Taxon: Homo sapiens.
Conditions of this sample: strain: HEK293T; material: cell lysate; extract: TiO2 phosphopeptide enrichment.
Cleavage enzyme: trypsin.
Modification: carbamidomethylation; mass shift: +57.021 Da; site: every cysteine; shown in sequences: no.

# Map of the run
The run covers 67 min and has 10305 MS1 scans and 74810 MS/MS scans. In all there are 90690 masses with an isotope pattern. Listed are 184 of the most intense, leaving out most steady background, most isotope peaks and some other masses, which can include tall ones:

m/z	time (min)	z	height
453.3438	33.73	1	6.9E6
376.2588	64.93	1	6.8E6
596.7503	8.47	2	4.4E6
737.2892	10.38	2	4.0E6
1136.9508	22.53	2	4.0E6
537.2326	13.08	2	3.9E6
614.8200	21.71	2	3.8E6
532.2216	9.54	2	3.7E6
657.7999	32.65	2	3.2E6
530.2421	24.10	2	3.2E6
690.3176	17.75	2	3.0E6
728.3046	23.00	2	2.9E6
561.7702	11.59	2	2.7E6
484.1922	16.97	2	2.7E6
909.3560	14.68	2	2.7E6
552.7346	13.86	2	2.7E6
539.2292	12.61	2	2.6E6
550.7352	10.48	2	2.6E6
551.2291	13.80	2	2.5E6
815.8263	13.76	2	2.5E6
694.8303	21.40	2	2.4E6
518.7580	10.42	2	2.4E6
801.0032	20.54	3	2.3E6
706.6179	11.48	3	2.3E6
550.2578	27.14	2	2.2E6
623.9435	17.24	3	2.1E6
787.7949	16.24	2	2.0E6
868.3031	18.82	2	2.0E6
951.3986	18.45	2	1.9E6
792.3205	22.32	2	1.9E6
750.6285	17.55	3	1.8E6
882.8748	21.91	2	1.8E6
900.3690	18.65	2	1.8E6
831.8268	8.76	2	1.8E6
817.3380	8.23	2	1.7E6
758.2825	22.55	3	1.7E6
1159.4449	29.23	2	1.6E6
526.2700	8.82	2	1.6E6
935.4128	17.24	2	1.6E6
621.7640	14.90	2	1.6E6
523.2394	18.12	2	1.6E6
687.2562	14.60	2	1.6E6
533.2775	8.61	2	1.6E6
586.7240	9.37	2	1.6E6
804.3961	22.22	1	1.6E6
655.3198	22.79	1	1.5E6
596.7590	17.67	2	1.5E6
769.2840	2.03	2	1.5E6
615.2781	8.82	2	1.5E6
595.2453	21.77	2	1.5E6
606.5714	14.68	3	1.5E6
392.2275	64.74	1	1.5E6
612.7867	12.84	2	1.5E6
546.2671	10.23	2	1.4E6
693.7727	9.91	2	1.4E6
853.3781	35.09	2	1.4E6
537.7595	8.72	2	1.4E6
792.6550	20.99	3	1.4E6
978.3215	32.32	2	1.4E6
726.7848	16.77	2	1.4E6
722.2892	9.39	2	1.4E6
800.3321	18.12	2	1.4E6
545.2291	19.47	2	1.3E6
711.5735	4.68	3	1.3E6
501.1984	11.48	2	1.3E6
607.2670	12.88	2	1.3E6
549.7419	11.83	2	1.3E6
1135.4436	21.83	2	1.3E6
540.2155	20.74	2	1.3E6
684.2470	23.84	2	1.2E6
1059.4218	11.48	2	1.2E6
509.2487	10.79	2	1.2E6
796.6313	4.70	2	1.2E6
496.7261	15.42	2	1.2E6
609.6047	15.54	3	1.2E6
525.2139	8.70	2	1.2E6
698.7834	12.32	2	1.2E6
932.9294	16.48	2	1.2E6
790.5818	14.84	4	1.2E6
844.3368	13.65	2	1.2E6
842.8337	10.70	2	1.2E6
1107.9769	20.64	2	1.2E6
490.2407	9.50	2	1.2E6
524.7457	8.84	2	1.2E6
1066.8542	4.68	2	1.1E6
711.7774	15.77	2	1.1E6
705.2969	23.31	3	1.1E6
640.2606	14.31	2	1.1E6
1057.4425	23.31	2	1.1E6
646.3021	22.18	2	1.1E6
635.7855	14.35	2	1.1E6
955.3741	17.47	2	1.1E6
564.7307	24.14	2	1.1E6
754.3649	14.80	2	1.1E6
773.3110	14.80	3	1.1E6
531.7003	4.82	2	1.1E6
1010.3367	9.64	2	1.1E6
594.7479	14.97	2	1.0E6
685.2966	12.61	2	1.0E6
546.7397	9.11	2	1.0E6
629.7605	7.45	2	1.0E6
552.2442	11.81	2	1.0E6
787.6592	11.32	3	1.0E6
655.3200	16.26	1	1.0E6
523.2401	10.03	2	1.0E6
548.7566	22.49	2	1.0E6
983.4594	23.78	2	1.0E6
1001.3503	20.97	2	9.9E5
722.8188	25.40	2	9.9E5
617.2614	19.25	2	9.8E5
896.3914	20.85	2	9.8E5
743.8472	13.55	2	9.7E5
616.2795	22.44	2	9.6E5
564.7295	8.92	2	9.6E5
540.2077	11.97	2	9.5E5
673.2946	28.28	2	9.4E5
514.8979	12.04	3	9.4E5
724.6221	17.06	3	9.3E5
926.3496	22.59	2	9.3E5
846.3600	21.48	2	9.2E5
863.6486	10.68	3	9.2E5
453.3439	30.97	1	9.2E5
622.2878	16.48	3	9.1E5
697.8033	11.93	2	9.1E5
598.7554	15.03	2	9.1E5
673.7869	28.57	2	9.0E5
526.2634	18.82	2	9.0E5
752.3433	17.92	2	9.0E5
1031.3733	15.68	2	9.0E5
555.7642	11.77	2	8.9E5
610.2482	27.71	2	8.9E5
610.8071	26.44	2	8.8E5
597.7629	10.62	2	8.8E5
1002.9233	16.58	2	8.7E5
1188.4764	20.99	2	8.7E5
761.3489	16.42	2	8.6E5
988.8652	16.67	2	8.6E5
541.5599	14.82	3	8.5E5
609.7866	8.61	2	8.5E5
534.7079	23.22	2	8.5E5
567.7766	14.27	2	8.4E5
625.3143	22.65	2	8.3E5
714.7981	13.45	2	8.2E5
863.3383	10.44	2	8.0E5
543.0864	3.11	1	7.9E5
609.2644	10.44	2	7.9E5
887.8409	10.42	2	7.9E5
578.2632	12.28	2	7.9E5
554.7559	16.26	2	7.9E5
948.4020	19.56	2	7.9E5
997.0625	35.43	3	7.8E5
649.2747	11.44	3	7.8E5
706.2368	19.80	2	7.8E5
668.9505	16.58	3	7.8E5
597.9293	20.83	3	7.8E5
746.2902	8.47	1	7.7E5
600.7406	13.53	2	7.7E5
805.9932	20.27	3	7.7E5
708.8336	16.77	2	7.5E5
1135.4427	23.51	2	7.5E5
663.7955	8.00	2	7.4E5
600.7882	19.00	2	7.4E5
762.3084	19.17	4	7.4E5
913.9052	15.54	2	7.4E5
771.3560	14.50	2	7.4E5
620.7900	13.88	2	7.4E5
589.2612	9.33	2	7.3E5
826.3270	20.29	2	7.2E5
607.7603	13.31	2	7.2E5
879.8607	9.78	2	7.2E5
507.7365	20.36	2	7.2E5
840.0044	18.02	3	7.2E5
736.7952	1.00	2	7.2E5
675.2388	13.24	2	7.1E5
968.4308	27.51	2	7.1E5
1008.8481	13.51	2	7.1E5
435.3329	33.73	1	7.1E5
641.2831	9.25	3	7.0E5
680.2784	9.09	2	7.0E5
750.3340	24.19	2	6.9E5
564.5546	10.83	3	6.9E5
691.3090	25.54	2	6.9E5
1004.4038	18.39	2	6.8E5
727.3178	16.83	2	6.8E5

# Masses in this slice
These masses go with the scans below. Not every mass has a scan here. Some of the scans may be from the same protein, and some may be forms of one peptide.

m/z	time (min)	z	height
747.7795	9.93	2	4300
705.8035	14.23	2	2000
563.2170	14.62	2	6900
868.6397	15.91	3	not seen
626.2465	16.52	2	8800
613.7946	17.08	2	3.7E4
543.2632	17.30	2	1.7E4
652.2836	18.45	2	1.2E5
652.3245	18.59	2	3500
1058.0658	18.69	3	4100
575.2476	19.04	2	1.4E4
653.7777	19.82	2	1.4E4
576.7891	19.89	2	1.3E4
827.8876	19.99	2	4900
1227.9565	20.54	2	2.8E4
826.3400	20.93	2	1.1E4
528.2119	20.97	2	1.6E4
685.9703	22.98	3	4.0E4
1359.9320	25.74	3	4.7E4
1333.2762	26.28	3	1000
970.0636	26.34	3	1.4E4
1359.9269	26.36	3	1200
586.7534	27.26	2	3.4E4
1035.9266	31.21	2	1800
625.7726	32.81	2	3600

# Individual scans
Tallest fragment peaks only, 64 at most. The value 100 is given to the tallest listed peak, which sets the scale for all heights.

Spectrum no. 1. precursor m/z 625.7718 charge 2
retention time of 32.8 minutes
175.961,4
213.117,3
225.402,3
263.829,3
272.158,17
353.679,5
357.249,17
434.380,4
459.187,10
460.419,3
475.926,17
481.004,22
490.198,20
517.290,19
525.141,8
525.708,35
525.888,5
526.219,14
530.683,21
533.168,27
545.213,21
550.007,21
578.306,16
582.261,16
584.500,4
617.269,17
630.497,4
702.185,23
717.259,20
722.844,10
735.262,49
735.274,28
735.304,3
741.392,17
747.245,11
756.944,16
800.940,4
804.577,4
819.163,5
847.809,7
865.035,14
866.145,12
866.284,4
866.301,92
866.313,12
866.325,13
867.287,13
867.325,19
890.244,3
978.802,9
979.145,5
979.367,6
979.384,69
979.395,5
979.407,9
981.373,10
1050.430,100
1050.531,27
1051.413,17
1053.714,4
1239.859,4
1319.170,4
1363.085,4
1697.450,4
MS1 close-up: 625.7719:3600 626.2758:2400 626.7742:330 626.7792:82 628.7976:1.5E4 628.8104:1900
Identified fragments:
735.262 → y5
866.301 → y6 +M
979.384 → y7 +L
490.198 → y7++
1050.430 → y8 +A
525.708 → y8++
582.261 → y9++ +L
272.158 → b3 +SLA
717.259 → y5-H2O
617.269 → precursor-NH3++
Putative peptide: SLALMY(+79.97)ESEK
Certainty: very high, 98%
Source protein: Synaptosomal-associated protein 29 (SNAP29, O95721)

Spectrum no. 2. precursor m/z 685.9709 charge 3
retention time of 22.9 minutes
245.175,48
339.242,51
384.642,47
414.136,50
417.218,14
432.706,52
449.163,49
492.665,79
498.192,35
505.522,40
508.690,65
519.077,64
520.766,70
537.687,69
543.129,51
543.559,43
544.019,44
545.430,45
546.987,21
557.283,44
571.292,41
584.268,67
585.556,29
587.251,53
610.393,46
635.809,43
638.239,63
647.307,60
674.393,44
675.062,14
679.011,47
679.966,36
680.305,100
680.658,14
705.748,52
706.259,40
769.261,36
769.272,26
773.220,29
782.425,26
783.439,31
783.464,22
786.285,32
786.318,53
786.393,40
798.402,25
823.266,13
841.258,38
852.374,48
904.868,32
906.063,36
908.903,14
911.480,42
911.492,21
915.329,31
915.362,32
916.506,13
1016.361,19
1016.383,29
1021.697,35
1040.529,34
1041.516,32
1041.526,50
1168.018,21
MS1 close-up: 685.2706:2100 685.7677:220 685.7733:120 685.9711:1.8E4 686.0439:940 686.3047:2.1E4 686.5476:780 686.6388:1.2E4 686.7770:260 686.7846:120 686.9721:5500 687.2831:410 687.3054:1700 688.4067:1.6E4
Identified fragments:
498.192 → y4
786.285 → y6 +CQ
915.329 → y7 +E
1016.383 → y8 +T
508.690 → y8++
339.242 → b3 +KPL
610.393 → b6 +SLA
911.480 → b9 +GDE
1040.529 → b10 +E
520.766 → b10++
571.292 → b11++ +T
635.809 → b12++ +E
769.261 → y6-NH3
384.642 → y6-H2O++
449.163 → y7-H2O++
679.966 → precursor-H2O+++
680.305 → precursor-NH3+++
543.129 → CQSS(+79.97) internal
Putative peptide: KPLSLAGDEETECQSS(+79.97)PK
Certainty: moderate, 70%
Runners-up: KPLSLAGDEETECQS(+79.97)SPK, very low, 20%
Same sequence; the site is what is uncertain.
Source protein: tRNA 2'-phosphotransferase 1 (TRPT1, Q86TN4)

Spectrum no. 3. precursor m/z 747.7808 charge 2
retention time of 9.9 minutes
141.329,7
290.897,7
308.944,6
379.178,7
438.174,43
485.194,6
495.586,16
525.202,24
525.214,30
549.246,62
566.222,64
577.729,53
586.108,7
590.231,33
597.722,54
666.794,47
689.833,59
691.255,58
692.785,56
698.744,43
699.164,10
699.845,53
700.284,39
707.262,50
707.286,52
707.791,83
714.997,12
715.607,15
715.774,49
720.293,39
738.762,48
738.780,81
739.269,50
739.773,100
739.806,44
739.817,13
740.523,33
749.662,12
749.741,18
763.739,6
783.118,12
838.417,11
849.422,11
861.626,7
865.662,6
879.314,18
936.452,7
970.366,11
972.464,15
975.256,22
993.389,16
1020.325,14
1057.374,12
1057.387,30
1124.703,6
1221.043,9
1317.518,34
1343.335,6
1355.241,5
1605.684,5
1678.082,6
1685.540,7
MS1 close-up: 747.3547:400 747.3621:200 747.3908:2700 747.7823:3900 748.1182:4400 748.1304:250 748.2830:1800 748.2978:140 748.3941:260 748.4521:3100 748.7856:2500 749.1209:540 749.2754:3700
Identified fragments:
970.366 → y6
1057.387 → y7 +S
597.722 → y8++ +H
438.174 → b4
525.202 → b5 +S
993.389 → y7-CH4SO
738.780 → precursor-H2O++
739.269 → precursor-NH3++
Putative peptide: NADHSM(+15.99)NYQY(+79.97)R
Certainty: low, 50%
Runners-up: NADHSM(+15.99)NY(+79.97)QYR, low, 40%
Same sequence; the site is what is uncertain.
Source protein: Interleukin enhancer-binding factor 3 (ILF3, Q12906)

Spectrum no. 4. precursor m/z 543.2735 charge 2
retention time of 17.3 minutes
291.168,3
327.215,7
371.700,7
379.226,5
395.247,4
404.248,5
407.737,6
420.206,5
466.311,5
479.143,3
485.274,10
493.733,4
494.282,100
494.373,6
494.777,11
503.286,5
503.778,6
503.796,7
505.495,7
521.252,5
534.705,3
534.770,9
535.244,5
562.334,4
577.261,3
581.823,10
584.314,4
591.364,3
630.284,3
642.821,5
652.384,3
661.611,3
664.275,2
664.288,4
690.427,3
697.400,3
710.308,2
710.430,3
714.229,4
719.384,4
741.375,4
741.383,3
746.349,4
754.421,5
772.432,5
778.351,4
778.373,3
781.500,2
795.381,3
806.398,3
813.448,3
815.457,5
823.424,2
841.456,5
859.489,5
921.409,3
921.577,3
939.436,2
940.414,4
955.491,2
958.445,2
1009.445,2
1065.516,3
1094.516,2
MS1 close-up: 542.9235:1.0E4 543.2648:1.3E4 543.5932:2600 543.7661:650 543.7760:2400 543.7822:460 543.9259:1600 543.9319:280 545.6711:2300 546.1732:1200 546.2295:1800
Identified fragments:
291.168 → y3 +GSK
327.215 → b3 +RLG
795.381 → b7
939.436 → b9 +GS
584.314 → b6-H3PO4
664.288 → b6-H2O
697.400 → b7-H3PO4
778.351 → b7-NH3
754.421 → b8-H3PO4
841.456 → b9-H3PO4
494.282 → precursor-H3PO4++
Putative peptide: RLGS(+79.97)STLGSK
Certainty: moderate, 65%
Runners-up: RLGSS(+79.97)TLGSK, very low, 25%; RLGSST(+79.97)LGSK, very low, 5%
Same sequence; the site is what is uncertain.
Source protein: CLIP-associating protein 1 (CLASP1, Q7Z460)

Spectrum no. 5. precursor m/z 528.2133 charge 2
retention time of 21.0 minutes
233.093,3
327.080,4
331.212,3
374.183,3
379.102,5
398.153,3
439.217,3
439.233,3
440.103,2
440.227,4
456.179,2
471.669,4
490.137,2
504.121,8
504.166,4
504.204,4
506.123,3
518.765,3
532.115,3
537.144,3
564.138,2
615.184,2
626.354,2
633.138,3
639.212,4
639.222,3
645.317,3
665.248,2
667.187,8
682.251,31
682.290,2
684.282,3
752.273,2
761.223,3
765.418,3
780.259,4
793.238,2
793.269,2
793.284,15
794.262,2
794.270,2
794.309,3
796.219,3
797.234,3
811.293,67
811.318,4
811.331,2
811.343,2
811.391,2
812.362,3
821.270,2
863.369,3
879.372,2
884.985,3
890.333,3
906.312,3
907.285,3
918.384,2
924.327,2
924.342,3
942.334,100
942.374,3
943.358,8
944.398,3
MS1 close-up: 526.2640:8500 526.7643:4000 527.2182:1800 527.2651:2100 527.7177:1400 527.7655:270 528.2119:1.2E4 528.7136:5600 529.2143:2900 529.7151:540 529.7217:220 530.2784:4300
Identified fragments:
439.217 → y3 +YEK
682.251 → y4 +Y(+79.97)
811.293 → y5 +E
942.334 → y6 +M
471.669 → y6++
780.259 → b5
793.284 → y5-H2O
794.262 → y5-NH3
924.327 → y6-H2O
752.273 → a5
504.121 → MEY(+79.97) internal
667.187 → MEY(+79.97)Y internal
Putative peptide: IMEY(+79.97)YEK
Certainty: moderate, 80%
Runners-up: IMEYY(+79.97)EK, very low, 20%
Same sequence; the site is what is uncertain.
Source protein: V-type proton ATPase subunit E 1 (ATP6V1E1, P36543) (or a close relative)

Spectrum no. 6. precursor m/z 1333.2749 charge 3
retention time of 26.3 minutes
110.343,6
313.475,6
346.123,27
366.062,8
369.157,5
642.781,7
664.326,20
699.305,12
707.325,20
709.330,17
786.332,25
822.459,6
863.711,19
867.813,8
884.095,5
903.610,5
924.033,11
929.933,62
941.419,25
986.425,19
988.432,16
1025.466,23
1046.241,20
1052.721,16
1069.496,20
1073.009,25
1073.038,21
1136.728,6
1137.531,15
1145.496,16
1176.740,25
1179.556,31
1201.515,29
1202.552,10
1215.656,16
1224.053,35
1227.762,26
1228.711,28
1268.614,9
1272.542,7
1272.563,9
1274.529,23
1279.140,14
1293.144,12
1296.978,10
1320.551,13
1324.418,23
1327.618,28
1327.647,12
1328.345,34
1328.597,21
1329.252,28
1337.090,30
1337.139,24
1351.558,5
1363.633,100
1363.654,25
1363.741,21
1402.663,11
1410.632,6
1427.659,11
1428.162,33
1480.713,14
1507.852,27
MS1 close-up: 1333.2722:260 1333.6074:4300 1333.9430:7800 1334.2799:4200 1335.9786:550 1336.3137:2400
Identified fragments:
707.325 → y6
1327.647 → y12
664.326 → y12++
929.933 → y17++
1137.531 → y21++
1363.633 → y25++
1427.659 → y26++ +Q
699.305 → b6
786.332 → b7 +S
986.425 → b9 +EA
1272.542 → b12 +GTQ
1327.618 → precursor-NH3+++
346.123 → SEE internal
1428.162 → y26++ isotope
Putative peptide: NVQQDNSEAGTQPQVQTDAQQTSQSPPSPELTSEENK
Certainty: high, 90%
Source protein: Heat shock protein 105 kDa (HSPH1, Q92598)

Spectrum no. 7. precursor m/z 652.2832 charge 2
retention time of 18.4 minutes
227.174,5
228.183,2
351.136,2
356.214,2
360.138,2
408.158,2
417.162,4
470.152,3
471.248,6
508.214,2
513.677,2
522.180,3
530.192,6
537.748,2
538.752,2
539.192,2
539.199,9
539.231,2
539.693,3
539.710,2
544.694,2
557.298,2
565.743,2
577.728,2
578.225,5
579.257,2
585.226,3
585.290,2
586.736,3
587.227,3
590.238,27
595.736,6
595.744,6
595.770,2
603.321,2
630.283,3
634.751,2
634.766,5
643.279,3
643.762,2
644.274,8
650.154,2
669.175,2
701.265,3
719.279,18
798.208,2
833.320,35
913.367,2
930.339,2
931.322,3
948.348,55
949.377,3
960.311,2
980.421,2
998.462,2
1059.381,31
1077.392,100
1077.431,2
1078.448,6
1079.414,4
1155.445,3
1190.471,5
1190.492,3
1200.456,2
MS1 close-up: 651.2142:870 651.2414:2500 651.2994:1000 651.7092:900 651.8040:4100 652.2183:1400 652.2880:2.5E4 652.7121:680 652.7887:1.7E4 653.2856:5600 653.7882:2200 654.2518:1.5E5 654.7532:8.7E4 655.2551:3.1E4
Identified fragments:
590.238 → y4
719.279 → y5 +E
360.138 → y5++
833.320 → y6 +N
417.162 → y6++
948.348 → y7 +D
1077.392 → y8 +E
539.199 → y8++
1190.471 → y9 +I
595.744 → y9++
227.174 → b2 +LI
356.214 → b3 +E
471.248 → b4 +D
585.290 → b5 +N
701.265 → y5-H2O
351.136 → y5-H2O++
408.158 → y6-H2O++
930.339 → y7-H2O
931.322 → y7-NH3
1059.381 → y8-H2O
530.192 → y8-H2O++
586.736 → y9-H2O++
587.227 → y9-NH3++
557.298 → a5
643.279 → precursor-H2O++
643.762 → precursor-NH3++
Putative peptide: LIEDNEY(+79.97)TAR
Certainty: very high, 99%
Source protein: Tyrosine-protein kinase Fyn (FYN, P06241) (or a close relative)

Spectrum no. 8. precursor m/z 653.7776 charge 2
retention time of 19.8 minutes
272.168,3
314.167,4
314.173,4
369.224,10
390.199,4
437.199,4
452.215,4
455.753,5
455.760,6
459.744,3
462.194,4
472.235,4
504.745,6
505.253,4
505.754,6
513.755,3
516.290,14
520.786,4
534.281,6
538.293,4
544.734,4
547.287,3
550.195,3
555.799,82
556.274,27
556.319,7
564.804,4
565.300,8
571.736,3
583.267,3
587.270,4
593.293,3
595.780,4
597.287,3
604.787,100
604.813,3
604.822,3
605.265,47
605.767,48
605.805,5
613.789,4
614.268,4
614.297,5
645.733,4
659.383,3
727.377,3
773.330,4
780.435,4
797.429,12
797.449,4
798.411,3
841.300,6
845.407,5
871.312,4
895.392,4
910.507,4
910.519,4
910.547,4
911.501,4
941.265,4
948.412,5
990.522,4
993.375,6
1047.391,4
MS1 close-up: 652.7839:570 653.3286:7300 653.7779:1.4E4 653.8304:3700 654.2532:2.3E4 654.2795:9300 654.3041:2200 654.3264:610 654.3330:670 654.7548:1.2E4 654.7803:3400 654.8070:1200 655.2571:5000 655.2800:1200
Identified fragments:
390.199 → y3 +ENK
659.383 → y5 +IR
993.375 → y7 +S(+79.97)S(+79.97)
314.173 → b3 +AEI
895.392 → y7-H3PO4
504.745 → y8-H3PO4++
544.734 → y8-H2O++
550.195 → b5-H3PO4
948.412 → b8-H3PO4
604.787 → precursor-H3PO4++
Putative peptide: AEIS(+79.97)S(+79.97)IRENK
Certainty: very high, 99%
Source protein: Ankycorbin (RAI14, Q9P0K7)

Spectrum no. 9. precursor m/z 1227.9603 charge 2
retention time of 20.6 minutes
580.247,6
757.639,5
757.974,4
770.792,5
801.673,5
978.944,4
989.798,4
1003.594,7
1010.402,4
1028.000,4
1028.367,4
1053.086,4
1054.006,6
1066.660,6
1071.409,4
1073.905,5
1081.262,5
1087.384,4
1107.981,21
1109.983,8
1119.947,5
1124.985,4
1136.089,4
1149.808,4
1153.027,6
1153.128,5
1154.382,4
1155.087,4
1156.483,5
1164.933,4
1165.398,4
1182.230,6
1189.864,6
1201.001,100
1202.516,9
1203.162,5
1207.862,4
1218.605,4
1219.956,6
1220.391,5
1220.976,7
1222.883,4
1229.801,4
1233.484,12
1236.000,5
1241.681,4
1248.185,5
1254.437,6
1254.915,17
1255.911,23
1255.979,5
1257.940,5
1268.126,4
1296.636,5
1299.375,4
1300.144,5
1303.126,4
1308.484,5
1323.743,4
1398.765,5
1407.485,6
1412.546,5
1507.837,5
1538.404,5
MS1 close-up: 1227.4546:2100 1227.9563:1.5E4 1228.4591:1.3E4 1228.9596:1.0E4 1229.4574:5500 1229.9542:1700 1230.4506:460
Identified fragments: -
Putative peptide: unassigned

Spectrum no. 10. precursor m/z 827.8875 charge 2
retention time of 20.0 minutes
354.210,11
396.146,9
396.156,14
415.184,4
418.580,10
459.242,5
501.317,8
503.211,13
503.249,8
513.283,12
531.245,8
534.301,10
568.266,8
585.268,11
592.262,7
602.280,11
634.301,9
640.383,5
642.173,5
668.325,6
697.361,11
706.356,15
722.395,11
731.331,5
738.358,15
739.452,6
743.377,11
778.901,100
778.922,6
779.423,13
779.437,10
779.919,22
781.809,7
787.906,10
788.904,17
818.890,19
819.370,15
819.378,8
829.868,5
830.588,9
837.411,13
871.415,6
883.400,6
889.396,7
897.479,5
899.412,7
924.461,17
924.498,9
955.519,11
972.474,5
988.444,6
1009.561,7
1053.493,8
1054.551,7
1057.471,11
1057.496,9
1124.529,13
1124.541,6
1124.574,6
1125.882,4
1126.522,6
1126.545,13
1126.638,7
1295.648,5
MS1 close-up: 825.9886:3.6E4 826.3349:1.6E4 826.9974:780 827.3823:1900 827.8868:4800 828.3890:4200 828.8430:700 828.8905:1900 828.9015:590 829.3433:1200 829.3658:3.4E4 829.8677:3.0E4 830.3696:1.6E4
Identified fragments:
924.461 → y8
1124.574 → y10 +SL
731.331 → b7
889.396 → b9 +GT
818.890 → precursor-H2O++
819.370 → precursor-NH3++
Putative peptide: AENSESLGTVPEHER
Certainty: high, 90%
Source protein: Exocyst complex component 6 (EXOC6, Q8TAG9)

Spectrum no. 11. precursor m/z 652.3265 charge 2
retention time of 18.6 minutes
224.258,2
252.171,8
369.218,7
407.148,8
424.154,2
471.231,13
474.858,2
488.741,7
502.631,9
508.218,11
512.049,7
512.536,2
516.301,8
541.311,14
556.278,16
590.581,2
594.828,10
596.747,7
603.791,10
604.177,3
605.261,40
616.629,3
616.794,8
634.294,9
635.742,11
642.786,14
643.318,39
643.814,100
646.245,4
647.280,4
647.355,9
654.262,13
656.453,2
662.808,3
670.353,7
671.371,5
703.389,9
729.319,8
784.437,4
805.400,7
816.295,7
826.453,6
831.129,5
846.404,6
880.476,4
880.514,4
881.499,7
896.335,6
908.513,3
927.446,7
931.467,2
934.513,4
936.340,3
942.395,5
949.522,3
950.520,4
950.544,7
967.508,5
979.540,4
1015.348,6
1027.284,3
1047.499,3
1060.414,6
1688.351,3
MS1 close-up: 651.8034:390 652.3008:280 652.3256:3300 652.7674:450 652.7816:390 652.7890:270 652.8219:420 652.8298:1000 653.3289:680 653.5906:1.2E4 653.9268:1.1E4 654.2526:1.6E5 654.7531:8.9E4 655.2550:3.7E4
Identified fragments:
541.311 → y5
670.353 → y6 +E
880.476 → y8 +PL
1047.499 → y9 +S(+79.97)
424.154 → b3 +QKS(+79.97)
634.294 → b5 +PL
949.522 → y9-H3PO4
934.513 → b9-H3PO4
643.318 → precursor-H2O++
643.814 → precursor-NH3++
Putative peptide: QKS(+79.97)PLETPAPR
Certainty: very high, 99%
Source protein: Protein TALPID3 (KIAA0586, Q9BVV6)

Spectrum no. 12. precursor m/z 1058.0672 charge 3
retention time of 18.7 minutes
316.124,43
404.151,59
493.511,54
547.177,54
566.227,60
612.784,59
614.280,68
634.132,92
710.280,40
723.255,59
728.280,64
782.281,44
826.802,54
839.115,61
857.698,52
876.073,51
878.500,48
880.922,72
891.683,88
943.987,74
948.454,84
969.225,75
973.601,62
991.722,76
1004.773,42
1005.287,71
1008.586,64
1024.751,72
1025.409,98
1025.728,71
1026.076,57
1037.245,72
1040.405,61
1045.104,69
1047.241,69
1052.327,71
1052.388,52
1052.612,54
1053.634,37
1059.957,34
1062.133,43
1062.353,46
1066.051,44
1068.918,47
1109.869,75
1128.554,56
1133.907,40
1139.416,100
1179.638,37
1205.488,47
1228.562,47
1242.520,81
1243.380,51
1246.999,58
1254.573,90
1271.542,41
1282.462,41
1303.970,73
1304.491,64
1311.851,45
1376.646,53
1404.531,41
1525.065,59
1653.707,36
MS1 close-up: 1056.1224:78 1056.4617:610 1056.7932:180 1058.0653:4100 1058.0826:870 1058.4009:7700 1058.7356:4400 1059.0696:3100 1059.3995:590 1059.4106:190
Identified fragments:
728.280 → y16++
1139.416 → y23++
1303.970 → y28++
316.124 → b4
566.227 → b6 +SY
710.280 → b8 +GS
1025.409 → precursor-H3PO4+++
1052.388 → precursor-NH3+++
Putative peptide: SGGNSYGSGGASY(+79.97)NPGSHGGY(+79.97)GGGSGGGSSYQGK
Certainty: very low, 15%
Runners-up: SGGNSYGSGGASY(+79.97)NPGSHGGYGGGSGGGSSY(+79.97)QGK, very low, 15%; SGGNSYGSGGASYNPGSHGGY(+79.97)GGGSGGGSSY(+79.97)QGK, very low, 10%
Same sequence; the site is what is uncertain.
Source protein: Interleukin enhancer-binding factor 3 (ILF3, Q12906), if the peptide is right

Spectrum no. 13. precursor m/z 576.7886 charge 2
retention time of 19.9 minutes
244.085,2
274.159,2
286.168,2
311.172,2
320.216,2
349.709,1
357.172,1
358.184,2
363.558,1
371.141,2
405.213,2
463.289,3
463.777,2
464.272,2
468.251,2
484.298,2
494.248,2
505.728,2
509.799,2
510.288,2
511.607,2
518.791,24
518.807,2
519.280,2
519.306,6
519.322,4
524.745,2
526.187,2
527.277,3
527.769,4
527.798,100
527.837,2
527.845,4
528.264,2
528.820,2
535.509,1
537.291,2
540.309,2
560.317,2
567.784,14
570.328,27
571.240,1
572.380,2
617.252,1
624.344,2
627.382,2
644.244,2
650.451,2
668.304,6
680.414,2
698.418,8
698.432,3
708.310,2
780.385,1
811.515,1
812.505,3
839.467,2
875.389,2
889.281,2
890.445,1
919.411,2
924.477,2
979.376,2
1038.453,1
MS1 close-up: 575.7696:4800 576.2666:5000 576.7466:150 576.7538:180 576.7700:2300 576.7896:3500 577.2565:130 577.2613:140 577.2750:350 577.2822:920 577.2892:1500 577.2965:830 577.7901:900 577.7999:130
Identified fragments:
571.240 → y5
668.304 → y6 +P
357.172 → b3 +ENI
839.467 → b8
570.328 → y6-H3PO4
698.418 → y7-H3PO4
349.709 → y7-H3PO4++
811.515 → y8-H3PO4
468.251 → b4-NH3
527.798 → precursor-H3PO4++
567.784 → precursor-H2O++
Putative peptide: ENIKPSLGS(+79.97)K
Certainty: high, 90%
Runners-up: ENIKPS(+79.97)LGSK, very low, 5%
Same sequence; the site is what is uncertain.
Source protein: AT-rich interactive domain-containing protein 4B (ARID4B, Q4LE39)

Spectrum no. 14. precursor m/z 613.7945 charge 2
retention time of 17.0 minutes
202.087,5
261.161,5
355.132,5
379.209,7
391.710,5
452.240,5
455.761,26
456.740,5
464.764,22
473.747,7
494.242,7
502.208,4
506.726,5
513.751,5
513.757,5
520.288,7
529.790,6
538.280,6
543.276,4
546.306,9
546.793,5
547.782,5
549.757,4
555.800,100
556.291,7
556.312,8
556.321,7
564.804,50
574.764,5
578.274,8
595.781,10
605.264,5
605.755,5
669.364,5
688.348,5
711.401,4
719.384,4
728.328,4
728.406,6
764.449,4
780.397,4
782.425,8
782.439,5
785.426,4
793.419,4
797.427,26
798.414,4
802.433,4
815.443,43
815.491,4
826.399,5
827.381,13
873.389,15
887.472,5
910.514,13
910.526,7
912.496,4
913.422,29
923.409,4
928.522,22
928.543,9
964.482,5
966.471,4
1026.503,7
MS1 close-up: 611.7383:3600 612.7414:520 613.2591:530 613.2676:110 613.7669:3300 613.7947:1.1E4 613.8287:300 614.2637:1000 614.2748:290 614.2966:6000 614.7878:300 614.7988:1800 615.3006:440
Identified fragments:
546.306 → y4
913.422 → y7 +SS(+79.97)I
1026.503 → y8 +I
513.751 → y8++
578.274 → y9++ +E
728.406 → y6-H3PO4
815.443 → y7-H3PO4
928.522 → y8-H3PO4
464.764 → y8-H3PO4++
564.804 → precursor-H3PO4++
Putative peptide: AEISS(+79.97)IRENK
Certainty: high, 95%
Source protein: Ankycorbin (RAI14, Q9P0K7)

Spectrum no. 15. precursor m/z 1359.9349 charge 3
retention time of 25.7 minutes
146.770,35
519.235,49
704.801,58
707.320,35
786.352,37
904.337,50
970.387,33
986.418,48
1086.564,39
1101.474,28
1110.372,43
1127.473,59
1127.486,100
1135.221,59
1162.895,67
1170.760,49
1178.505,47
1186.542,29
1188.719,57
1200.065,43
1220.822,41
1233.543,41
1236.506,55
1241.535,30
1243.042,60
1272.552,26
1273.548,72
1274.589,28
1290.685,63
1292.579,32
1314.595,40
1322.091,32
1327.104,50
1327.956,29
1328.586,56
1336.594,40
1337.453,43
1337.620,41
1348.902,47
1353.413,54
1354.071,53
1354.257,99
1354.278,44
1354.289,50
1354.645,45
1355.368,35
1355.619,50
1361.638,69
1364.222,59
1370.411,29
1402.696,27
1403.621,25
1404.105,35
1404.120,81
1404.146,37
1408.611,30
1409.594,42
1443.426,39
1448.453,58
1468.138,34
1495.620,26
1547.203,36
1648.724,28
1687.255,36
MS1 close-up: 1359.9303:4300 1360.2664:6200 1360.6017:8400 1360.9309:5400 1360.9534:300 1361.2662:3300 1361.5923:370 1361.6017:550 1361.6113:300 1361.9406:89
Identified fragments:
519.235 → y4
707.320 → y6 +TS
1241.535 → y22++
1403.621 → y25++ +PQV
786.352 → b7
986.418 → b9 +EA
1272.552 → b12 +GTQ
1354.645 → y25-H3PO4++
1127.473 → b11-NH3
1354.257 → precursor-NH3+++
1404.120 → y25++ isotope
Putative peptide: NVQQDNSEAGTQPQVQTDAQQTSQS(+79.97)PPSPELTSEENK
Certainty: very low, 35%
Runners-up: NVQQDNSEAGTQPQVQTDAQQTSQSPPS(+79.97)PELTSEENK, very low, 15%
Same sequence; the site is what is uncertain.
Source protein: Heat shock protein 105 kDa (HSPH1, Q92598), if the peptide is right

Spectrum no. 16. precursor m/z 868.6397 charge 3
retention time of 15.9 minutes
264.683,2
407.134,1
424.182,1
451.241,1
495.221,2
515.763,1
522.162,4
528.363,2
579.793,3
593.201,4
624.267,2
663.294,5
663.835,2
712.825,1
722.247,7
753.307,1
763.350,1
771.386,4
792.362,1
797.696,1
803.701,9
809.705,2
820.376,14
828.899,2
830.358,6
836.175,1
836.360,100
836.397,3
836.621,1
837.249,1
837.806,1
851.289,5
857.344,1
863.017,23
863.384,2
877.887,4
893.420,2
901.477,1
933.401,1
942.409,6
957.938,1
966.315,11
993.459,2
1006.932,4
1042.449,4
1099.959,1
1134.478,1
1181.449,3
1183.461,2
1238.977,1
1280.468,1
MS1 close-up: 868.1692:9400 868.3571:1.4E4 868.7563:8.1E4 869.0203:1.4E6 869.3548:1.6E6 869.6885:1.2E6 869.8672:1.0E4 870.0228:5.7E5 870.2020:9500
Identified fragments: -
Putative peptide: not identified

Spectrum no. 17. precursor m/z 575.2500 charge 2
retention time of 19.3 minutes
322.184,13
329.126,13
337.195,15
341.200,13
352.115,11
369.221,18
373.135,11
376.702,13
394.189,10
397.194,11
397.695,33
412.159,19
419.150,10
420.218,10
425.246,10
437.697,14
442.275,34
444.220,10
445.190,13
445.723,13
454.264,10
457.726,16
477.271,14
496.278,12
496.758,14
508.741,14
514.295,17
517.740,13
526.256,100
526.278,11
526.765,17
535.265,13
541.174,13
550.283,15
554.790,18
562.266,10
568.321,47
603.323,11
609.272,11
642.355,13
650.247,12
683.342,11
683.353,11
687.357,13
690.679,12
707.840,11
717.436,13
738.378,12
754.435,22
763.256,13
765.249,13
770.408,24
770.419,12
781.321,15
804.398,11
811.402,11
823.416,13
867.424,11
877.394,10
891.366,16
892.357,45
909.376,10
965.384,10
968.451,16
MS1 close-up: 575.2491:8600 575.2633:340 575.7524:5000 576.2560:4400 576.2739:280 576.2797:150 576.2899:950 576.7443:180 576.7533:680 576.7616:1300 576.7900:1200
Identified fragments:
642.355 → y5
770.419 → y6 +Q
517.740 → y8++ +PS(+79.97)
765.249 → b6
Putative peptide: DPS(+79.97)QQELPR
Certainty: high, 90%
Source protein: Fatty acid synthase (FASN, P49327)

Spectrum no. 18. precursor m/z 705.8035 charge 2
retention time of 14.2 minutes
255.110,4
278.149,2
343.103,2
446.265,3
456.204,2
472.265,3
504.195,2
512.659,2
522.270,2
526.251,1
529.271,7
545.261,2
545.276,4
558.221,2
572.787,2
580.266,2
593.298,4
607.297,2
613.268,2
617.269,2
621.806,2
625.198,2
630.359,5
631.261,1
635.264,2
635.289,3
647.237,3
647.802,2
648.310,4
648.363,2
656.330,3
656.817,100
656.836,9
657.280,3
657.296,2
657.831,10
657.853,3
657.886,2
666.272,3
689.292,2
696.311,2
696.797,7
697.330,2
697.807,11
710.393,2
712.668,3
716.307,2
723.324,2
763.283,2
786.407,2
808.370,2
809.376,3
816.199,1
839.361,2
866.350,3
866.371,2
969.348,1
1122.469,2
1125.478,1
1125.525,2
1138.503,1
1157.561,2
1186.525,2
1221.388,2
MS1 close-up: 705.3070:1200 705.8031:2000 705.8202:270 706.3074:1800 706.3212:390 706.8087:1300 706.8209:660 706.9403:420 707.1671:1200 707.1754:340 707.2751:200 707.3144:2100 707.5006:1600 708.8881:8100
Identified fragments:
545.261 → y5
786.407 → y7 +IQ
529.271 → y9++ +DR
625.198 → b5
866.350 → b7 +IQ
1138.503 → b11-H3PO4
656.817 → precursor-H3PO4++
696.797 → precursor-H2O++
Putative peptide: ADS(+79.97)DRIQPSADR
Certainty: high, 90%
Source protein: Pleckstrin homology domain-containing family O member 1 (PLEKHO1, Q53GL0)

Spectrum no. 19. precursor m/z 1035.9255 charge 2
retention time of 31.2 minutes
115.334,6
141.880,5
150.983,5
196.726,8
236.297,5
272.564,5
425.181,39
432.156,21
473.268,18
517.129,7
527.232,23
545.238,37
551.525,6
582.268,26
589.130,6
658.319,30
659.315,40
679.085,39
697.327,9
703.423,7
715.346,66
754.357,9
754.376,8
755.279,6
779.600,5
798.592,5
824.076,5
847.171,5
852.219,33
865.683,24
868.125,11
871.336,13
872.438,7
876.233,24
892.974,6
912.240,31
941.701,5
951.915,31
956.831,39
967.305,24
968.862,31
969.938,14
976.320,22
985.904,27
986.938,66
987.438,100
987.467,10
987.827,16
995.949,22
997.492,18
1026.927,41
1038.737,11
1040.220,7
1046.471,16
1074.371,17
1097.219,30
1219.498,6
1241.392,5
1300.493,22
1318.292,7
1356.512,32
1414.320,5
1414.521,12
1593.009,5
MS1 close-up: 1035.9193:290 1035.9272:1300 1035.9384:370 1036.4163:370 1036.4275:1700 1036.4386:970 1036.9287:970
Identified fragments:
1074.371 → y9
1356.512 → y12 +GPQ
432.156 → b5
545.238 → b6 +I
658.319 → b7 +L
715.346 → b8 +G
997.492 → b11 +GPQ
527.232 → b6-H2O
697.327 → b8-H2O
754.357 → b9-H2O
986.938 → precursor-H3PO4++
1026.927 → precursor-H2O++
987.438 → precursor-H3PO4++ isotope
Putative peptide: GADGMILGGPQSDS(+79.97)DTDAQR
Certainty: low, 55%
Runners-up: GADGMILGGPQSDSDT(+79.97)DAQR, very low, 25%; GADGMILGGPQS(+79.97)DSDTDAQR, very low, 10%
Same sequence; the site is what is uncertain.
Source protein: ATPase family gene 2 protein homolog A (AFG2A, Q8NB90)

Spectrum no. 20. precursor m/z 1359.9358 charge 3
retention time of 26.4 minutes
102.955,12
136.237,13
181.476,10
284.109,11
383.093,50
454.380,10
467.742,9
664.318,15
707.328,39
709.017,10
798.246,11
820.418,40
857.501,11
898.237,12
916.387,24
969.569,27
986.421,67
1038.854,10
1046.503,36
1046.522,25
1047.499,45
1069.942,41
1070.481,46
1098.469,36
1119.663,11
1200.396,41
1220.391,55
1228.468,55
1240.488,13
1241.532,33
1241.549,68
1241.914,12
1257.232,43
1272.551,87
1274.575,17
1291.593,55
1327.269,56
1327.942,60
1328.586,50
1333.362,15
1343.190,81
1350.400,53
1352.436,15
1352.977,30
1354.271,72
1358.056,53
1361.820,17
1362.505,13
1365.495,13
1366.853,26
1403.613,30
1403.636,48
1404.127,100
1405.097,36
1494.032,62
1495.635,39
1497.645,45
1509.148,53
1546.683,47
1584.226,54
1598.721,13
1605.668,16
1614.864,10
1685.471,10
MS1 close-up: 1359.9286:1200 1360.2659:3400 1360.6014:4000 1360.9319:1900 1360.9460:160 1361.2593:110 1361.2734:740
Identified fragments:
707.328 → y6
820.418 → y7 +L
1046.503 → y9 +PE
664.318 → y12++ +PPS
1241.532 → y22++
1403.613 → y25++ +PQV
1546.683 → y28++ +GTQ
986.421 → b9
1272.551 → b12 +GTQ
1497.645 → b14 +PQ
1605.668 → y14-NH3
1509.148 → y27-H2O++
1327.269 → precursor-H3PO4+++
1354.271 → precursor-NH3+++
383.093 → SQS(+79.97) internal
1047.499 → y9 isotope
Putative peptide: NVQQDNSEAGTQPQVQTDAQQTSQS(+79.97)PPSPELTSEENK
Certainty: low, 45%
Runners-up: NVQQDNSEAGTQPQVQTDAQQTS(+79.97)QSPPSPELTSEENK, very low, 5%; NVQQDNSEAGTQPQVQTDAQQTSQSPPS(+79.97)PELTSEENK, very low, 5%
Same sequence; the site is what is uncertain.
Source protein: Heat shock protein 105 kDa (HSPH1, Q92598), if the peptide is right

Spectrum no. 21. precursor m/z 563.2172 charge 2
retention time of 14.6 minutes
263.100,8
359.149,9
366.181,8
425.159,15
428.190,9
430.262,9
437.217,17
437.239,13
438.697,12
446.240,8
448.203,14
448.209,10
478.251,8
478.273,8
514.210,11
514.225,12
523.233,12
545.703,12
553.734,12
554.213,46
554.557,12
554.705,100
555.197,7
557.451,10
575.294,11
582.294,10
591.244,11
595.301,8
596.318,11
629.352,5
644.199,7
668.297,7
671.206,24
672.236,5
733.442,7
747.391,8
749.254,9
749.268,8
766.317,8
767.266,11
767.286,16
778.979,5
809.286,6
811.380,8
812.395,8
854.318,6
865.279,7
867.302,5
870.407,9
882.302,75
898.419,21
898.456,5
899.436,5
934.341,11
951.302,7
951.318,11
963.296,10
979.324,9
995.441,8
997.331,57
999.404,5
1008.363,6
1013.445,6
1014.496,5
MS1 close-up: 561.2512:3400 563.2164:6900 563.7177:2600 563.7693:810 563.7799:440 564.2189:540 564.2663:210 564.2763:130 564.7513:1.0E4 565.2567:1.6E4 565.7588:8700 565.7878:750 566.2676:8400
Identified fragments:
437.217 → y3 +FDR
767.286 → y5 +SY(+79.97)
882.302 → y6 +D
997.331 → y7 +D
359.149 → b3 +KDD
951.318 → b7
749.268 → y5-H2O
865.279 → y6-NH3
979.324 → y7-H2O
671.206 → b5-H2O
514.225 → precursor-H3PO4++
554.213 → precursor-H2O++
554.705 → precursor-NH3++
Putative peptide: KDDSY(+79.97)FDR
Certainty: high, 95%
Source protein: Nuclear receptor coactivator 5 (NCOA5, Q9HCD5)

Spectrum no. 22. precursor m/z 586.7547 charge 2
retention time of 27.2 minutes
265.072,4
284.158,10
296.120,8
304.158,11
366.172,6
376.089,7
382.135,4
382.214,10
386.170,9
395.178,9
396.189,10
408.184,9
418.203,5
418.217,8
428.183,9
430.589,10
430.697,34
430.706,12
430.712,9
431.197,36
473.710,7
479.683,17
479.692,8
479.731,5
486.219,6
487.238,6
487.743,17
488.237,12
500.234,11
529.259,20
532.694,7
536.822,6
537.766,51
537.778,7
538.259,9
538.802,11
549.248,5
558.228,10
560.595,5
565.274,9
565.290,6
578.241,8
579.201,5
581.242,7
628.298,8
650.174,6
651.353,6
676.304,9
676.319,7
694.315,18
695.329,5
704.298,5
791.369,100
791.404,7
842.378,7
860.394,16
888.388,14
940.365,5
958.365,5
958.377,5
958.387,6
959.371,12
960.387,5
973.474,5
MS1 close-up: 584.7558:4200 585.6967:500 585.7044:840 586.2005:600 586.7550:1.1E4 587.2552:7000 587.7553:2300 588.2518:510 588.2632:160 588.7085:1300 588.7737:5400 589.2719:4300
Identified fragments:
304.158 → y2 +ER
418.203 → y3 +N
565.274 → y4 +F
694.315 → y5 +E
791.369 → y6 +P
396.189 → y6++
958.365 → y7 +S(+79.97)
479.683 → y7++
382.135 → b3 +TLS(+79.97)
676.304 → y5-H2O
860.394 → y7-H3PO4
940.365 → y7-H2O
430.697 → y7-H3PO4++
973.474 → y8-H3PO4
487.238 → y8-H3PO4++
284.158 → b3-H3PO4
537.766 → precursor-H3PO4++
578.241 → precursor-NH3++
431.197 → y7-H3PO4++ isotope
Putative peptide: TLS(+79.97)PEFNER
Certainty: very high, 99%
Source protein: Extended synaptotagmin-1 (ESYT1, Q9BSJ8)

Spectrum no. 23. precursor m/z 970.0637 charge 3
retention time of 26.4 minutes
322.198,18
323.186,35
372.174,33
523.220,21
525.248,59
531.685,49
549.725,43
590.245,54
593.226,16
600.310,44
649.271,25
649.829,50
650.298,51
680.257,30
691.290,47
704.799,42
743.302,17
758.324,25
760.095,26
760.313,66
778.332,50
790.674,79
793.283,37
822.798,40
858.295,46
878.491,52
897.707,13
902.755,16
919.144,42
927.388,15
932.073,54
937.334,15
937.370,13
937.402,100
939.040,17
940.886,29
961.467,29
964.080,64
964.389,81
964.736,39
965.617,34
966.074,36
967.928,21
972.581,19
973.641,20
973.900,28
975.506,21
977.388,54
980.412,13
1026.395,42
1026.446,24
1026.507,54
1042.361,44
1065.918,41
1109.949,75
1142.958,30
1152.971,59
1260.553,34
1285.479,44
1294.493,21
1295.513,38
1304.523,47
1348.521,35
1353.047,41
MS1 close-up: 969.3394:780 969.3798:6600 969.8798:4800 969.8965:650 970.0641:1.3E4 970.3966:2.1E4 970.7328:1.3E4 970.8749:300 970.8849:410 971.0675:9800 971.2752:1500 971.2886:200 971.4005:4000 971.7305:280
Identified fragments:
649.271 → y11++
1065.918 → y18++
1152.971 → y20++ +SS
691.290 → b7
778.332 → b8 +S
1042.361 → b10 +PS(+79.97)
704.799 → y12-H2O++
1295.513 → y23-NH3++
760.313 → b8-H2O
1285.479 → b24-NH3++
937.402 → precursor-H3PO4+++
964.389 → precursor-NH3+++
Putative peptide: VDSSTNSSPS(+79.97)PQQSESLS(+79.97)PAHTSDFR
Certainty: very low, 10%
Runners-up: VDSSTNSSPSPQQSESLS(+79.97)PAHTS(+79.97)DFR, very low, 10%; VDSSTNSSPSPQQS(+79.97)ESLS(+79.97)PAHTSDFR, very low, 10%; VDSSTNSSPSPQQSES(+79.97)LS(+79.97)PAHTSDFR, very low, 10%
Same sequence; the site is what is uncertain.
Source protein: B-cell CLL/lymphoma 7 protein family member B (BCL7B, Q9BQE9), if the peptide is right

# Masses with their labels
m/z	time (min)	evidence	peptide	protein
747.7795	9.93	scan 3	NADHSM(+15.99)NYQY(+79.97)R (site uncertain)	ILF3
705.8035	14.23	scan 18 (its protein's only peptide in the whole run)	ADS(+79.97)DRIQPSADR	PLEKHO1 (rests on one peptide)
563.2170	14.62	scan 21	KDDSY(+79.97)FDR	NCOA5
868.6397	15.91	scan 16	unknown	-
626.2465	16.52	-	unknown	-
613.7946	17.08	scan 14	AEISS(+79.97)IRENK	RAI14
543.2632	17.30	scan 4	RLGS(+79.97)STLGSK (site uncertain)	CLASP1
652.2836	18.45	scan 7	LIEDNEY(+79.97)TAR	FYN (or a close relative)
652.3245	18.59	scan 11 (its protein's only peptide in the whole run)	QKS(+79.97)PLETPAPR	KIAA0586 (rests on one peptide)
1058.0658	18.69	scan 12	SGGNSYGSGGASY(+79.97)NPGSHGGY(+79.97)GGGSGGGSSYQGK (only a guess)	ILF3, if the peptide is right
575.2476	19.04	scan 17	DPS(+79.97)QQELPR	FASN
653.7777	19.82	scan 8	AEIS(+79.97)S(+79.97)IRENK	RAI14
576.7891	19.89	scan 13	ENIKPSLGS(+79.97)K (site uncertain)	ARID4B
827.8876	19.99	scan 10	AENSESLGTVPEHER	EXOC6
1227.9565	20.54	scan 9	unknown	-
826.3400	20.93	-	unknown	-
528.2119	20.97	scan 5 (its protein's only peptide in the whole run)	IMEY(+79.97)YEK (site uncertain)	ATP6V1E1 (or a close relative) (rests on one peptide)
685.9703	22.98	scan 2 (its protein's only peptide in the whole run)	KPLSLAGDEETECQSS(+79.97)PK (site uncertain)	TRPT1 (rests on one peptide)
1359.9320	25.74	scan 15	NVQQDNSEAGTQPQVQTDAQQTSQS(+79.97)PPSPELTSEENK (only a guess)	HSPH1, if the peptide is right
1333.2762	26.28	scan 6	NVQQDNSEAGTQPQVQTDAQQTSQSPPSPELTSEENK	HSPH1
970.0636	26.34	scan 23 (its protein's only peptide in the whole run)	VDSSTNSSPS(+79.97)PQQSESLS(+79.97)PAHTSDFR (only a guess)	BCL7B, if the peptide is right (rests on one peptide)
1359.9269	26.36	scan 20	NVQQDNSEAGTQPQVQTDAQQTSQS(+79.97)PPSPELTSEENK (only a guess)	HSPH1, if the peptide is right
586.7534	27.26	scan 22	TLS(+79.97)PEFNER	ESYT1
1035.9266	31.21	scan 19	GADGMILGGPQSDS(+79.97)DTDAQR (site uncertain)	AFG2A
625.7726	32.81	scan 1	SLALMY(+79.97)ESEK	SNAP29